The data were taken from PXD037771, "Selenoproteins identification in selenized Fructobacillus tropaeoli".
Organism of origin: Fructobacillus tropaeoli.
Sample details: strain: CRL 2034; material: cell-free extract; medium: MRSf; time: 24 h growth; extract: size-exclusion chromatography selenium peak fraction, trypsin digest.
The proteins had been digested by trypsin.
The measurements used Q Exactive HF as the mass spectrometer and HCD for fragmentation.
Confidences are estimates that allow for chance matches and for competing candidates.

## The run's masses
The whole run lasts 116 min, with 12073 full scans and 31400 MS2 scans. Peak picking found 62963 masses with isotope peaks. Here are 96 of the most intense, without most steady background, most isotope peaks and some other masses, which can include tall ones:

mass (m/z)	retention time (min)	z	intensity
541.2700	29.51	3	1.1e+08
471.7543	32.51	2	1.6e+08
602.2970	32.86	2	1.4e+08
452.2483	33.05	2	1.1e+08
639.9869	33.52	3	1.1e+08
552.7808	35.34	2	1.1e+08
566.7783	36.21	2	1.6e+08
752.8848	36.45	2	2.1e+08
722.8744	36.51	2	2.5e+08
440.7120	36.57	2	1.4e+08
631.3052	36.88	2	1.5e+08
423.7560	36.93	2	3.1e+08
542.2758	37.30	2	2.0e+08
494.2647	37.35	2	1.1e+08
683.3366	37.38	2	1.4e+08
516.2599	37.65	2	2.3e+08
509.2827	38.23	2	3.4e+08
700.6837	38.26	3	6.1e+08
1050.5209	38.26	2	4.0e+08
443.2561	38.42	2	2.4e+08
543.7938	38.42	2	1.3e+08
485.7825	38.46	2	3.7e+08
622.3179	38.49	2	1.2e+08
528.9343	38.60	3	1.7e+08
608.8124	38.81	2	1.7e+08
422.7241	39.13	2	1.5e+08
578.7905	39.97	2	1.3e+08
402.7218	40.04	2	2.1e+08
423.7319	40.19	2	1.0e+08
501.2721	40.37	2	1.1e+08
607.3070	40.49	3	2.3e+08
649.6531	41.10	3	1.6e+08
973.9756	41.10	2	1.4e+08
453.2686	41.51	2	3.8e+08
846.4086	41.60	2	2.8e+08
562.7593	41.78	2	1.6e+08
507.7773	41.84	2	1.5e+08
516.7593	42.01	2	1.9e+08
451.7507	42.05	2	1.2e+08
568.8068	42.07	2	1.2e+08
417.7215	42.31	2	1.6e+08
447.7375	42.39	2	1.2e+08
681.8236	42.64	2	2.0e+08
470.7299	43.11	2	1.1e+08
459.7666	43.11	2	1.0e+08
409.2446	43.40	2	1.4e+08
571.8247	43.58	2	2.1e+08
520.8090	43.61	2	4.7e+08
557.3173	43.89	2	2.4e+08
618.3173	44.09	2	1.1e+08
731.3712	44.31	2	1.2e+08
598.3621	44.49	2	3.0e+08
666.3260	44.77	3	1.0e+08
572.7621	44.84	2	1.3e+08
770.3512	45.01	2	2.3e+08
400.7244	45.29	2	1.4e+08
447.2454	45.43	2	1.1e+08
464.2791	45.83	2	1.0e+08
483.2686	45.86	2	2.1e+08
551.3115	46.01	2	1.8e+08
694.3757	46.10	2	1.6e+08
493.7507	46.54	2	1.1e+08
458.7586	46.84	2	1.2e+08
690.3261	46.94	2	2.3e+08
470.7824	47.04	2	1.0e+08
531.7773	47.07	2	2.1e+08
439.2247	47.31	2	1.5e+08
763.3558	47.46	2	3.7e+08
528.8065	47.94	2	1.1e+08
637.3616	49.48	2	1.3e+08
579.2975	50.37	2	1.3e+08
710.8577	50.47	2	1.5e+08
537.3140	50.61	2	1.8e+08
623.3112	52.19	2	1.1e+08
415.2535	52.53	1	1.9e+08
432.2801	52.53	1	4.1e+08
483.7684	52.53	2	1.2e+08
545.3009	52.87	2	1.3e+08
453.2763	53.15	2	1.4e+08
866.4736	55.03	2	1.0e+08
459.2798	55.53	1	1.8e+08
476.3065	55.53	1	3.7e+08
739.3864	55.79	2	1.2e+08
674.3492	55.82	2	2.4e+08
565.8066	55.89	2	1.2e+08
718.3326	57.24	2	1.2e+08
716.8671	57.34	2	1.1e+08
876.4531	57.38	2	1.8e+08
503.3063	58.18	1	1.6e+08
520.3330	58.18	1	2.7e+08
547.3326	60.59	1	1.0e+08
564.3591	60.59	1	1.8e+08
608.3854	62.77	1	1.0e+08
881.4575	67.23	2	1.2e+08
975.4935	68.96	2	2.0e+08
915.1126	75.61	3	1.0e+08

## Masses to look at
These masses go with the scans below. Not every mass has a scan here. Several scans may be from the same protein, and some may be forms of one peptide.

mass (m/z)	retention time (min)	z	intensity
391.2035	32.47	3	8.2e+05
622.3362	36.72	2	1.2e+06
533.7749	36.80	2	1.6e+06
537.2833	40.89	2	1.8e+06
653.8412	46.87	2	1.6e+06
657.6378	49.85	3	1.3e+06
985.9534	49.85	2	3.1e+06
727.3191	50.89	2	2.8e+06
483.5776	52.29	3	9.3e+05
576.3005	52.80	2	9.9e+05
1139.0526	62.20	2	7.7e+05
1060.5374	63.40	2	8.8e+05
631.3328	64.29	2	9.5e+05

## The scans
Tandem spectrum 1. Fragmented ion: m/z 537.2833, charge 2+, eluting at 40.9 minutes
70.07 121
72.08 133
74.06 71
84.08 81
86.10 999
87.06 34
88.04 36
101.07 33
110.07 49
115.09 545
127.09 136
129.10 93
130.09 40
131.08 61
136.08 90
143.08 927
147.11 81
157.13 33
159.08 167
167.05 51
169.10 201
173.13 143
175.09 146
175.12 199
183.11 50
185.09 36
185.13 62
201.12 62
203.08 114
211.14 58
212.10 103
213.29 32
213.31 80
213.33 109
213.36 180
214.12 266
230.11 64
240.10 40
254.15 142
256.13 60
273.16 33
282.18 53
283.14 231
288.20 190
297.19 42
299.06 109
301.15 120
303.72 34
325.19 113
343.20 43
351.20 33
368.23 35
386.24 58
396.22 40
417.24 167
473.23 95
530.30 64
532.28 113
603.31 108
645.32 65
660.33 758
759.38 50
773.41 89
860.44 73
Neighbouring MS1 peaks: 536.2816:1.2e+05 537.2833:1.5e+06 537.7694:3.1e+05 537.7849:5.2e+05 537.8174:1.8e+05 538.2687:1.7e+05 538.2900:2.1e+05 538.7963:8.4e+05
Best match: AAASLGADEIR [99%]
Protein: Thiamine diphosphokinase (thiN, A0A3F3H830)
Fragment matches:
70.07 121 ?
72.08 133 ?
74.06 71 ?
84.08 81 ?
86.10 999 imm(L/I)
87.06 34 ?
88.04 36 imm(D)
101.07 33 ?
110.07 49 ?
115.09 545 a2
127.09 136 ?
129.10 93 ?
130.09 40 ?
131.08 61 internal AS-28
136.08 90 ?
143.08 927 b2
147.11 81 ?
157.13 33 ?
159.08 167 internal AS
167.05 51 ?
169.10 201 ?
173.13 143 internal SL-28
175.09 146 ?
175.12 199 y1
183.11 50 internal SL-18
185.09 36 ?
185.13 62 ?
201.12 62 internal SL
203.08 114 ?
211.14 58 ?
212.10 103 internal AAS-18
213.29 32 ?
213.31 80 ?
213.33 109 ?
213.36 180 ?
214.12 266 b3
230.11 64 internal AAS
240.10 40 ?
254.15 142 ?
256.13 60 ?
273.16 33 a4
282.18 53 ?
283.14 231 b4-18
288.20 190 y2
297.19 42 ?
299.06 109 ?
301.15 120 b4
303.72 34 ?
325.19 113 ?
343.20 43 internal AASL
351.20 33 ?
368.23 35 ?
386.24 58 ?
396.22 40 b5-18
417.24 167 y3
473.23 95 ?
530.30 64 ?
532.28 113 y4
603.31 108 y5
645.32 65 ?
660.33 758 y6
759.38 50 ?
773.41 89 y7
860.44 73 y8

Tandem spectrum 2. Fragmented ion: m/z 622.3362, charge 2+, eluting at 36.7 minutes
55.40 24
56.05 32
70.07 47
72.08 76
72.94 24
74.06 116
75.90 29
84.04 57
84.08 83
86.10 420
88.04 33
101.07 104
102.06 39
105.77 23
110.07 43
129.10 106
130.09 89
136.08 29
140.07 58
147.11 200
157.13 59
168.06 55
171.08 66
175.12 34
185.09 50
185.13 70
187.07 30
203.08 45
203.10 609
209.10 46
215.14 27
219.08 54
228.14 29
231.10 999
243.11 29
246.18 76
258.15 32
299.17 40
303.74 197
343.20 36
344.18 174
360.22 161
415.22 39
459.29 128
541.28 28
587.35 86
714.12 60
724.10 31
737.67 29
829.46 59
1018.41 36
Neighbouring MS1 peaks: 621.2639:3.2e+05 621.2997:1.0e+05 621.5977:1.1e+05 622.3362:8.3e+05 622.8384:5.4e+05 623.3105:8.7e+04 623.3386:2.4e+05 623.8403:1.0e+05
Best match: TELANQQVNVK [99%]
Protein: MarR family (MarR) (R53137_KAKDMLNK_00844, A0ABM9MUU8)
Fragment matches:
55.40 24 ?
56.05 32 ?
70.07 47 ?
72.08 76 imm(V)
72.94 24 ?
74.06 116 a1
75.90 29 ?
84.04 57 imm(E-18)
84.08 83 imm(K-17)
86.10 420 imm(L/I)
88.04 33 ?
101.07 104 imm(Q)
102.06 39 imm(E)
105.77 23 ?
110.07 43 ?
129.10 106 y1-18
130.09 89 y1-17
136.08 29 ?
140.07 58 ?
147.11 200 y1
157.13 59 internal LA-28
168.06 55 ?
171.08 66 ?
175.12 34 ?
185.09 50 ?
185.13 70 internal LA
187.07 30 ?
203.08 45 ?
203.10 609 a2
209.10 46 ?
215.14 27 ?
219.08 54 ?
228.14 29 internal QV
231.10 999 b2
243.11 29 internal NQ
246.18 76 y2
258.15 32 ?
299.17 40 internal LAN
303.74 197 ?
343.20 36 y3-17
344.18 174 b3
360.22 161 y3
415.22 39 b4
459.29 128 y4
541.28 28 ?
587.35 86 y5
714.12 60 ?
724.10 31 ?
737.67 29 ?
829.46 59 y7
1018.41 36 ?

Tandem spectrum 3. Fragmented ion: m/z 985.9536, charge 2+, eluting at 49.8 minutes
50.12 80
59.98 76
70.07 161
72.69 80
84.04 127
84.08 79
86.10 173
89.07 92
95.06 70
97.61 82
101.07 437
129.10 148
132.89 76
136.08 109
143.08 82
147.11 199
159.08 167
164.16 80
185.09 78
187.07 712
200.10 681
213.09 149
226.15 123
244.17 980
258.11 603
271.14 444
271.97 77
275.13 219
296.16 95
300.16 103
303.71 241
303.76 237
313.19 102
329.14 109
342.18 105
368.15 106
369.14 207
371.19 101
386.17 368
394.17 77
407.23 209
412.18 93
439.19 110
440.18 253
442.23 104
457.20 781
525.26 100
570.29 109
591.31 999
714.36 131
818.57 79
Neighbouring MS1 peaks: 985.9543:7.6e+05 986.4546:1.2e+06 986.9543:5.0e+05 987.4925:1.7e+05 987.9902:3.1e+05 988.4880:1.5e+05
Best match: DAAQALSTDGYATDPSYPK [99%]
Protein: Flagellum-specific peptidoglycan hydrolase FlgJ (FlgJ) (R53137_KAKDMLNK_01334, A0ABM9MZM7)
Fragment matches:
50.12 80 ?
59.98 76 ?
70.07 161 imm(P)
72.69 80 ?
84.04 127 imm(Q-17)
84.08 79 imm(K-17)
86.10 173 imm(L/I)
89.07 92 ?
95.06 70 ?
97.61 82 ?
101.07 437 imm(Q)
129.10 148 y1-18
132.89 76 ?
136.08 109 imm(Y)
143.08 82 internal AA
147.11 199 y1
159.08 167 a2
164.16 80 ?
185.09 78 internal PS
187.07 712 b2
200.10 681 internal AQ
213.09 149 internal DP
226.15 123 y2-18
244.17 980 y2
258.11 603 b3
271.14 444 internal AAQ
271.97 77 ?
275.13 219 ?
296.16 95 ?
300.16 103 ?
303.71 241 ?
303.76 237 ?
313.19 102 internal QAL
329.14 109 ?
342.18 105 internal AAQA
368.15 106 b4-18
369.14 207 b4-17
371.19 101 ?
386.17 368 b4
394.17 77 ?
407.23 209 y3
412.18 93 ?
439.19 110 b5-18
440.18 253 b5-17
442.23 104 ?
457.20 781 b5
525.26 100 ?
570.29 109 b6
591.31 999 y5
714.36 131 ?
818.57 79 ?

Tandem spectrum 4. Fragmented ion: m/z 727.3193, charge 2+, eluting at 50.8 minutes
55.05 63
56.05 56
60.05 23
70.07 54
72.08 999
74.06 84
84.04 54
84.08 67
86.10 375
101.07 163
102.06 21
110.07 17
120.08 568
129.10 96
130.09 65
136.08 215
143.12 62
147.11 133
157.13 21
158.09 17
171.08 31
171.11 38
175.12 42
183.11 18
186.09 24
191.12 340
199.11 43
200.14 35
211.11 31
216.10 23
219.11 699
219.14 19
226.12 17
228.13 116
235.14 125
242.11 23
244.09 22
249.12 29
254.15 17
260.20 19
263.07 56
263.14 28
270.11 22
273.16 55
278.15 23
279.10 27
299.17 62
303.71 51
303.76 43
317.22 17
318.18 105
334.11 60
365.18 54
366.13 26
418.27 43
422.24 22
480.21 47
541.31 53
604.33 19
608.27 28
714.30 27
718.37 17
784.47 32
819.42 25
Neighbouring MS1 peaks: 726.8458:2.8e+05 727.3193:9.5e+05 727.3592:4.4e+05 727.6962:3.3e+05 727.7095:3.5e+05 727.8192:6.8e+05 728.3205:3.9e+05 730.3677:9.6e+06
Best match: FAVYDSYQDSMK [99%]
Protein: Flagellum-specific peptidoglycan hydrolase FlgJ (FlgJ) (R53137_KAKDMLNK_01334, A0ABM9MZM7)
Fragment matches:
55.05 63 ?
56.05 56 ?
60.05 23 imm(S)
70.07 54 ?
72.08 999 imm(V)
74.06 84 ?
84.04 54 imm(Q-17)
84.08 67 imm(K-17)
86.10 375 ?
101.07 163 imm(Q)
102.06 21 ?
110.07 17 ?
120.08 568 imm(F)
129.10 96 y1-18
130.09 65 y1-17
136.08 215 imm(Y)
143.12 62 internal AV-28
147.11 133 y1
157.13 21 ?
158.09 17 ?
171.08 31 ?
171.11 38 internal AV
175.12 42 ?
183.11 18 ?
186.09 24 ?
191.12 340 a2
199.11 43 ?
200.14 35 ?
211.11 31 ?
216.10 23 internal QD-28
219.11 699 b2
219.14 19 ?
226.12 17 ?
228.13 116 ?
235.14 125 internal VY-28
242.11 23 ?
244.09 22 internal QD
249.12 29 ?
254.15 17 ?
260.20 19 ?
263.07 56 ?
263.14 28 internal VY
270.11 22 ?
273.16 55 ?
278.15 23 y2
279.10 27 internal YD
299.17 62 ?
303.71 51 ?
303.76 43 ?
317.22 17 ?
318.18 105 b3
334.11 60 internal DSM
365.18 54 y3
366.13 26 internal YDS
418.27 43 ?
422.24 22 ?
480.21 47 y4
541.31 53 ?
604.33 19 ?
608.27 28 y5
714.30 27 ?
718.37 17 ?
784.47 32 ?
819.42 25 ?

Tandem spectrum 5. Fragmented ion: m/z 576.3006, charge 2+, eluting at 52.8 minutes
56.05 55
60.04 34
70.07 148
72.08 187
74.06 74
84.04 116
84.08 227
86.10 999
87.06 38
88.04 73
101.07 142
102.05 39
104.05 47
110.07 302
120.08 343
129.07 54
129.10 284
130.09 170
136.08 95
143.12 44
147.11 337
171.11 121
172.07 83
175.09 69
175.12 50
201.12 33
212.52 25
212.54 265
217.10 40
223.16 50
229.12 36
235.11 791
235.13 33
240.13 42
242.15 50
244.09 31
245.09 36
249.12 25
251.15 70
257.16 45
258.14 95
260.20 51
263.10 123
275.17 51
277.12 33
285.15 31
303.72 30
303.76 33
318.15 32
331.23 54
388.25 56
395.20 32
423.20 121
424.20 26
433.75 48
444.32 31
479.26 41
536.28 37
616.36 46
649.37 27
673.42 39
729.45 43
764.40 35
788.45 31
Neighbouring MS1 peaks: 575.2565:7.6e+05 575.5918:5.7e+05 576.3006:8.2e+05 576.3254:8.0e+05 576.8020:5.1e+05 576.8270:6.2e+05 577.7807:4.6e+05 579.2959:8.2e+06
Best match: DFTDTQLAIK [99%]
Protein: Thiamine diphosphokinase (thiN, A0A3F3H830)
Fragment matches:
56.05 55 ?
60.04 34 ?
70.07 148 ?
72.08 187 ?
74.06 74 imm(T)
84.04 116 imm(Q-17)
84.08 227 imm(K-17)
86.10 999 imm(L/I)
87.06 38 ?
88.04 73 a1
101.07 142 imm(Q)
102.05 39 ?
104.05 47 ?
110.07 302 ?
120.08 343 imm(F)
129.07 54 ?
129.10 284 y1-18
130.09 170 y1-17
136.08 95 ?
143.12 44 ?
147.11 337 y1
171.11 121 ?
172.07 83 ?
175.09 69 ?
175.12 50 ?
201.12 33 ?
212.52 25 ?
212.54 265 ?
217.10 40 ?
223.16 50 ?
229.12 36 ?
235.11 791 a2
235.13 33 ?
240.13 42 ?
242.15 50 internal QL
244.09 31 ?
245.09 36 b2-18
249.12 25 internal FT
251.15 70 ?
257.16 45 ?
258.14 95 ?
260.20 51 y2
263.10 123 b2
275.17 51 ?
277.12 33 ?
285.15 31 ?
303.72 30 ?
303.76 33 ?
318.15 32 ?
331.23 54 y3
388.25 56 ?
395.20 32 ?
423.20 121 ?
424.20 26 ?
433.75 48 ?
444.32 31 y4
479.26 41 ?
536.28 37 ?
616.36 46 ?
649.37 27 ?
673.42 39 y6
729.45 43 ?
764.40 35 ?
788.45 31 y7

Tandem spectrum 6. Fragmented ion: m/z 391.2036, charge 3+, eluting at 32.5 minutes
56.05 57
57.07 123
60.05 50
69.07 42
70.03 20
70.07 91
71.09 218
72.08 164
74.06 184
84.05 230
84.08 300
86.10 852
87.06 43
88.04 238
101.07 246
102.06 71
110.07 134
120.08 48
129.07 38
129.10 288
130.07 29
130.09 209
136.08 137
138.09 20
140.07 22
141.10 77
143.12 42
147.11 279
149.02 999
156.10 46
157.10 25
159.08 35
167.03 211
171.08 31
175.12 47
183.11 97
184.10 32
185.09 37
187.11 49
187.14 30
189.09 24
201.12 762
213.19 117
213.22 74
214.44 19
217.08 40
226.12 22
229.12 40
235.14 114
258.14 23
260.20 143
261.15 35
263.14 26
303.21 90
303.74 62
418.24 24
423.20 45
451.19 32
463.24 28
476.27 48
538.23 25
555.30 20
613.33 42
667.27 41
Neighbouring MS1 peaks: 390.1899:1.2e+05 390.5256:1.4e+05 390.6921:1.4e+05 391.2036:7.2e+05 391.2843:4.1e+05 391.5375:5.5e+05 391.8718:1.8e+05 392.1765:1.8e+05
Best match: DLQTTHSEIK [70%]
Protein: GntR family (MngR) (R53137_KAKDMLNK_01398, A0ABN9YYD5), if the peptide is right
Fragment matches:
56.05 57 ?
57.07 123 ?
60.05 50 imm(S)
69.07 42 ?
70.03 20 ?
70.07 91 ?
71.09 218 ?
72.08 164 ?
74.06 184 y1^2+
84.05 230 imm(E-18)
84.08 300 imm(K-17)
86.10 852 imm(L/I)
87.06 43 ?
88.04 238 a1
101.07 246 imm(Q)
102.06 71 imm(E)
110.07 134 imm(H)
120.08 48 ?
129.07 38 ?
129.10 288 y1-18
130.07 29 ?
130.09 209 y1-17
136.08 137 ?
138.09 20 ?
140.07 22 ?
141.10 77 ?
143.12 42 ?
147.11 279 y1
149.02 999 ?
156.10 46 ?
157.10 25 ?
159.08 35 ?
167.03 211 ?
171.08 31 ?
175.12 47 ?
183.11 97 ?
184.10 32 ?
185.09 37 ?
187.11 49 ?
187.14 30 ?
189.09 24 ?
201.12 762 a2
213.19 117 ?
213.22 74 ?
214.44 19 ?
217.08 40 ?
226.12 22 ?
229.12 40 b2
235.14 114 ?
258.14 23 ?
260.20 143 y2
261.15 35 ?
263.14 26 ?
303.21 90 ?
303.74 62 ?
418.24 24 ?
423.20 45 ?
451.19 32 ?
463.24 28 y8-18^2+
476.27 48 y4
538.23 25 ?
555.30 20 ?
613.33 42 y5
667.27 41 ?

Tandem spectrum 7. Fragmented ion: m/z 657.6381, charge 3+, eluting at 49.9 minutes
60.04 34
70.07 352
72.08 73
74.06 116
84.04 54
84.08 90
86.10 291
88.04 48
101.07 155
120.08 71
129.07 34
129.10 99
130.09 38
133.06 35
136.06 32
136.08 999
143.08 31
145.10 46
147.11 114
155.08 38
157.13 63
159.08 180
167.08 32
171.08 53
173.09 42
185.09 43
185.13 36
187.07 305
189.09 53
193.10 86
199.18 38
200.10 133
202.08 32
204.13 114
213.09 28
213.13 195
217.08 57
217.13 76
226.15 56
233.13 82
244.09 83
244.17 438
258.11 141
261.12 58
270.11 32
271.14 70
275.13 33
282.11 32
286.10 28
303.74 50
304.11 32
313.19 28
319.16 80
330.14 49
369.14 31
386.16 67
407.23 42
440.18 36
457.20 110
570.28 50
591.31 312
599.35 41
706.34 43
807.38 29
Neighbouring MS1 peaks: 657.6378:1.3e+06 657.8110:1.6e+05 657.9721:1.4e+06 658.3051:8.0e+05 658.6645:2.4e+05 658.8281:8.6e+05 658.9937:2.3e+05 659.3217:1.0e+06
The same neutral mass as scan 3, at another charge and at about the same time. The peaks in common include that scan's b3, b4, b5, b6, y1, y2, y3 and y5.
Best match: DAAQALSTDGYATDPSYPK [99%]
Protein: Flagellum-specific peptidoglycan hydrolase FlgJ (FlgJ) (R53137_KAKDMLNK_01334, A0ABM9MZM7)
Fragment matches:
60.04 34 imm(S)
70.07 352 imm(P)
72.08 73 ?
74.06 116 y1^2+
84.04 54 imm(Q-17)
84.08 90 imm(K-17)
86.10 291 imm(L/I)
88.04 48 a1
101.07 155 imm(Q)
120.08 71 ?
129.07 34 ?
129.10 99 y1-18
130.09 38 y1-17
133.06 35 ?
136.06 32 ?
136.08 999 imm(Y)
143.08 31 internal AA
145.10 46 internal AT-28
147.11 114 y1
155.08 38 internal AT-18
157.13 63 internal AL-28
159.08 180 a2
167.08 32 internal PS-18
171.08 53 internal ST-18
173.09 42 internal AT
185.09 43 internal PS
185.13 36 internal AL
187.07 305 b2
189.09 53 internal ST
193.10 86 ?
199.18 38 ?
200.10 133 internal AQ
202.08 32 ?
204.13 114 ?
213.09 28 internal DP
213.13 195 ?
217.08 57 internal TD
217.13 76 ?
226.15 56 y2-18
233.13 82 internal YP-28
244.09 83 ?
244.17 438 y2
258.11 141 b3
261.12 58 internal YP
270.11 32 ?
271.14 70 internal AAQ
275.13 33 ?
282.11 32 ?
286.10 28 internal STD-18
303.74 50 ?
304.11 32 internal STD
313.19 28 internal QAL
319.16 80 ?
330.14 49 ?
369.14 31 b4-17
386.16 67 b4
407.23 42 y3
440.18 36 b5-17
457.20 110 b5
570.28 50 b6
591.31 312 y5
599.35 41 ?
706.34 43 y6
807.38 29 y7

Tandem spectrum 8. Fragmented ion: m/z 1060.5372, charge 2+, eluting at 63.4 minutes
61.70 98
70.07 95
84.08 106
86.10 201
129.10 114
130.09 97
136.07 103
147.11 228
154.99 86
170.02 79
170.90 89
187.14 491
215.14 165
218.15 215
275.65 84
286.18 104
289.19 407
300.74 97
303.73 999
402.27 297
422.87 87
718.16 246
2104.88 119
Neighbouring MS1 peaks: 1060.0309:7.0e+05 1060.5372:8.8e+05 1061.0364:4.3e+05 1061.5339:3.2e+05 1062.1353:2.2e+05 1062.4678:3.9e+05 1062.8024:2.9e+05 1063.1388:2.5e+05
Best match: TIANGNTWNANQFADVLAAK as its M+1 isotope [85%]
Protein: Flagellum-specific peptidoglycan hydrolase FlgJ (FlgJ) (R53137_KAKDMLNK_01334, A0ABM9MZM7)
Fragment matches:
61.70 98 ?
70.07 95 ?
84.08 106 imm(K-17)
86.10 201 imm(L/I)
129.10 114 y1-18
130.09 97 y1-17
136.07 103 ?
147.11 228 y1
154.99 86 ?
170.02 79 ?
170.90 89 ?
187.14 491 a2
215.14 165 b2
218.15 215 y2
275.65 84 ?
286.18 104 b3
289.19 407 y3
300.74 97 ?
303.73 999 ?
402.27 297 y4
422.87 87 ?
718.16 246 ?
2104.88 119 ?

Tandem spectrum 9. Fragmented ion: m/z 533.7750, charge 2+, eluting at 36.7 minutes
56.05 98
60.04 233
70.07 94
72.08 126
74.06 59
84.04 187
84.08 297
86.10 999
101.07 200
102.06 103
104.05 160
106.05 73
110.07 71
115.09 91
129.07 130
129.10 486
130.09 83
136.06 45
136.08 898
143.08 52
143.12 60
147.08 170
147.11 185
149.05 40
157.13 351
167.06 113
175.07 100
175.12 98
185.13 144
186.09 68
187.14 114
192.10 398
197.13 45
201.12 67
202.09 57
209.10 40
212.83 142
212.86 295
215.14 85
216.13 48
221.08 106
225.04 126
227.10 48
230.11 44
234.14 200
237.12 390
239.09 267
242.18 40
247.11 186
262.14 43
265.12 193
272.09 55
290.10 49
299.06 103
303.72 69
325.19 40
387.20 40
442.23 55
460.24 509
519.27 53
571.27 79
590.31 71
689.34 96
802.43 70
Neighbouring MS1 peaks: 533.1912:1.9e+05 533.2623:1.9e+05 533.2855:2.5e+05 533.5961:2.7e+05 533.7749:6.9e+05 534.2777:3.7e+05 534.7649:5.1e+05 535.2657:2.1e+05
Best match: YTLTQPESK [90%]
Protein: Thiamine diphosphokinase (thiN, A0A3F3H830)
Fragment matches:
56.05 98 ?
60.04 233 imm(S)
70.07 94 imm(P)
72.08 126 ?
74.06 59 imm(T)
84.04 187 imm(E-18)
84.08 297 imm(K-17)
86.10 999 imm(L/I)
101.07 200 imm(Q)
102.06 103 imm(E)
104.05 160 ?
106.05 73 ?
110.07 71 ?
115.09 91 ?
129.07 130 ?
129.10 486 y1-18
130.09 83 y1-17
136.06 45 ?
136.08 898 imm(Y)
143.08 52 ?
143.12 60 ?
147.08 170 ?
147.11 185 y1
149.05 40 ?
157.13 351 ?
167.06 113 ?
175.07 100 ?
175.12 98 ?
185.13 144 ?
186.09 68 ?
187.14 114 internal TL-28
192.10 398 ?
197.13 45 internal TL-18
201.12 67 ?
202.09 57 ?
209.10 40 ?
212.83 142 ?
212.86 295 ?
215.14 85 internal TL
216.13 48 y2-18
221.08 106 ?
225.04 126 ?
227.10 48 internal PE
230.11 44 internal TQ
234.14 200 y2
237.12 390 a2
239.09 267 ?
242.18 40 ?
247.11 186 b2-18
262.14 43 ?
265.12 193 b2
272.09 55 ?
290.10 49 ?
299.06 103 ?
303.72 69 ?
325.19 40 ?
387.20 40 ?
442.23 55 y4-18
460.24 509 y4
519.27 53 ?
571.27 79 y5-17
590.31 71 ?
689.34 96 y6
802.43 70 y7

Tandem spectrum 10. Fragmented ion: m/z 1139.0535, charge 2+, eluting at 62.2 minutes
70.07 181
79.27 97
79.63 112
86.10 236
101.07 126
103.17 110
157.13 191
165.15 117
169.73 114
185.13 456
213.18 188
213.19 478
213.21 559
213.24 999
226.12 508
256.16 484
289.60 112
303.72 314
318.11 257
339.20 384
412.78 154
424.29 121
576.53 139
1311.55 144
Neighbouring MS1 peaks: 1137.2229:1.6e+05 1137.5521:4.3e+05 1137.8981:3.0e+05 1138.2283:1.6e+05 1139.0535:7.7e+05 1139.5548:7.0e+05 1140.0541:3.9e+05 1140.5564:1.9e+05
Best match: no reliable match

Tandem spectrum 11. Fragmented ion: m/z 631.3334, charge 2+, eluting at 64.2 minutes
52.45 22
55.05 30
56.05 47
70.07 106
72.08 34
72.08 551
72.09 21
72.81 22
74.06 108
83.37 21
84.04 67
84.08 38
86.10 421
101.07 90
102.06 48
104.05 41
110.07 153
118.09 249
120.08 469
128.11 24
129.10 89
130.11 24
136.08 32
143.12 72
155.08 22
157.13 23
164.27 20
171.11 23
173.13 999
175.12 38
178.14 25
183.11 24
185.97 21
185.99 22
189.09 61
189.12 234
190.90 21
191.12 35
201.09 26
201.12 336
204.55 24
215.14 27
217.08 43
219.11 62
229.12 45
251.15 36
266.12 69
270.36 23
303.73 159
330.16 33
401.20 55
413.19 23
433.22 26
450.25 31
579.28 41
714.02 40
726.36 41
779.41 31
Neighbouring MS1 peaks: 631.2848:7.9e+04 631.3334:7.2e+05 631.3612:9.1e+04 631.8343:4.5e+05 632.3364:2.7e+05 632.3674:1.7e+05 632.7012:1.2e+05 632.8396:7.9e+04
Best match: TVEAIHQFFAV [99%]
Protein: GntR family (MngR) (R53137_KAKDMLNK_01398, A0ABN9YYD5)
Fragment matches:
52.45 22 ?
55.05 30 ?
56.05 47 ?
70.07 106 ?
72.08 34 ?
72.08 551 imm(V)
72.09 21 ?
72.81 22 ?
74.06 108 a1
83.37 21 ?
84.04 67 imm(E-18)
84.08 38 ?
86.10 421 imm(L/I)
101.07 90 imm(Q)
102.06 48 imm(E)
104.05 41 ?
110.07 153 imm(H)
118.09 249 y1
120.08 469 imm(F)
128.11 24 ?
129.10 89 ?
130.11 24 ?
136.08 32 ?
143.12 72 ?
155.08 22 ?
157.13 23 ?
164.27 20 ?
171.11 23 y2-18
173.13 999 a2
175.12 38 ?
178.14 25 ?
183.11 24 b2-18
185.97 21 ?
185.99 22 ?
189.09 61 ?
189.12 234 y2
190.90 21 ?
191.12 35 internal FA-28
201.09 26 internal EA
201.12 336 b2
204.55 24 ?
215.14 27 ?
217.08 43 ?
219.11 62 internal FA
229.12 45 internal VE
251.15 36 internal IH
266.12 69 internal HQ
270.36 23 ?
303.73 159 ?
330.16 33 b3
401.20 55 b4
413.19 23 ?
433.22 26 ?
450.25 31 internal AIHQ
579.28 41 ?
714.02 40 ?
726.36 41 ?
779.41 31 b7

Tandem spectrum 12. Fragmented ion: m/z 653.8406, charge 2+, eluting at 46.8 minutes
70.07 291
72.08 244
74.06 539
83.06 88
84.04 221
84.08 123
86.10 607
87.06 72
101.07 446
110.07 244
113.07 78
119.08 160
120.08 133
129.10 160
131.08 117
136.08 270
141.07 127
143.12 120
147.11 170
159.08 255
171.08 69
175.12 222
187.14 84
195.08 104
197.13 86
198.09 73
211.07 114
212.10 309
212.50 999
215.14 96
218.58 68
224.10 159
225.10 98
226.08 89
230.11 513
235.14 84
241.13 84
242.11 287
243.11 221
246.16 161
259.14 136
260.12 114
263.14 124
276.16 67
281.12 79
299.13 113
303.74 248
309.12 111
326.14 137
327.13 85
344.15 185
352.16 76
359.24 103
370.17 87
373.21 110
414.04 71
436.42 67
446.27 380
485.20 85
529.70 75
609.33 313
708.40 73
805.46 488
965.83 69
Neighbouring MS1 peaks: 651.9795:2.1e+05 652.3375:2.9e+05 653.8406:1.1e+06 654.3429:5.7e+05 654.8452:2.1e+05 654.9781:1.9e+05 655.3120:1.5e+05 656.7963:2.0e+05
Best match: ASTQNPVYSLAR [99%]
Protein: Tartronate semialdehyde reductase (garR, A0A3F3HE08)
Fragment matches:
70.07 291 imm(P)
72.08 244 imm(V)
74.06 539 imm(T)
83.06 88 ?
84.04 221 imm(Q-17)
84.08 123 ?
86.10 607 imm(L/I)
87.06 72 imm(N)
101.07 446 imm(Q)
110.07 244 ?
113.07 78 ?
119.08 160 ?
120.08 133 ?
129.10 160 ?
131.08 117 a2
136.08 270 imm(Y)
141.07 127 b2-18
143.12 120 ?
147.11 170 ?
159.08 255 b2
171.08 69 ?
175.12 222 y1
187.14 84 ?
195.08 104 ?
197.13 86 ?
198.09 73 ?
211.07 114 ?
212.10 309 ?
212.50 999 ?
215.14 96 ?
218.58 68 ?
224.10 159 ?
225.10 98 ?
226.08 89 ?
230.11 513 ?
235.14 84 ?
241.13 84 ?
242.11 287 b3-18
243.11 221 ?
246.16 161 y2
259.14 136 ?
260.12 114 b3
263.14 124 ?
276.16 67 ?
281.12 79 ?
299.13 113 ?
303.74 248 ?
309.12 111 ?
326.14 137 internal TQN-18
327.13 85 ?
344.15 185 internal TQN
352.16 76 ?
359.24 103 y3
370.17 87 b4-18
373.21 110 ?
414.04 71 ?
436.42 67 ?
446.27 380 y4
485.20 85 b5-17
529.70 75 ?
609.33 313 y5
708.40 73 y6
805.46 488 y7
965.83 69 ?

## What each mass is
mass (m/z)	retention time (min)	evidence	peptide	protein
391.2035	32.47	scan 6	DLQTTHSEIK (uncertain)	GntR family (MngR) (A0ABN9YYD5), if the peptide is right
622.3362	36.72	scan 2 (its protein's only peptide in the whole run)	TELANQQVNVK	MarR family (MarR) (A0ABM9MUU8) (rests on one peptide)
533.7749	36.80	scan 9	YTLTQPESK	thiN
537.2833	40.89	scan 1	AAASLGADEIR	thiN
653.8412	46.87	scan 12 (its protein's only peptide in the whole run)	ASTQNPVYSLAR	garR (rests on one peptide)
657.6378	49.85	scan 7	DAAQALSTDGYATDPSYPK	Flagellum-specific peptidoglycan hydrolase FlgJ (FlgJ) (A0ABM9MZM7)
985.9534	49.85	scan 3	DAAQALSTDGYATDPSYPK	Flagellum-specific peptidoglycan hydrolase FlgJ (FlgJ) (A0ABM9MZM7)
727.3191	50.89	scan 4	FAVYDSYQDSMK	Flagellum-specific peptidoglycan hydrolase FlgJ (FlgJ) (A0ABM9MZM7)
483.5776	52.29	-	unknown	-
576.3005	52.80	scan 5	DFTDTQLAIK	thiN
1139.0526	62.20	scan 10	unknown	-
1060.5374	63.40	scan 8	TIANGNTWNANQFADVLAAK as its M+1 isotope	Flagellum-specific peptidoglycan hydrolase FlgJ (FlgJ) (A0ABM9MZM7)
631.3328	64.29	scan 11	TVEAIHQFFAV	GntR family (MngR) (A0ABN9YYD5)

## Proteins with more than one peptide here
- Scans 1, 5 and 9: 3 peptides of Thiamine diphosphokinase (thiN, A0A3F3H830). These scans cover residues 77-97 and 183-191 of its 224 residues.
- Scans 3, 4, 7 and 8: 3 peptides of Flagellum-specific peptidoglycan hydrolase FlgJ (FlgJ) (R53137_KAKDMLNK_01334, A0ABM9MZM7). These scans cover residues 331-342, 347-366 and 370-388 of its 405 residues.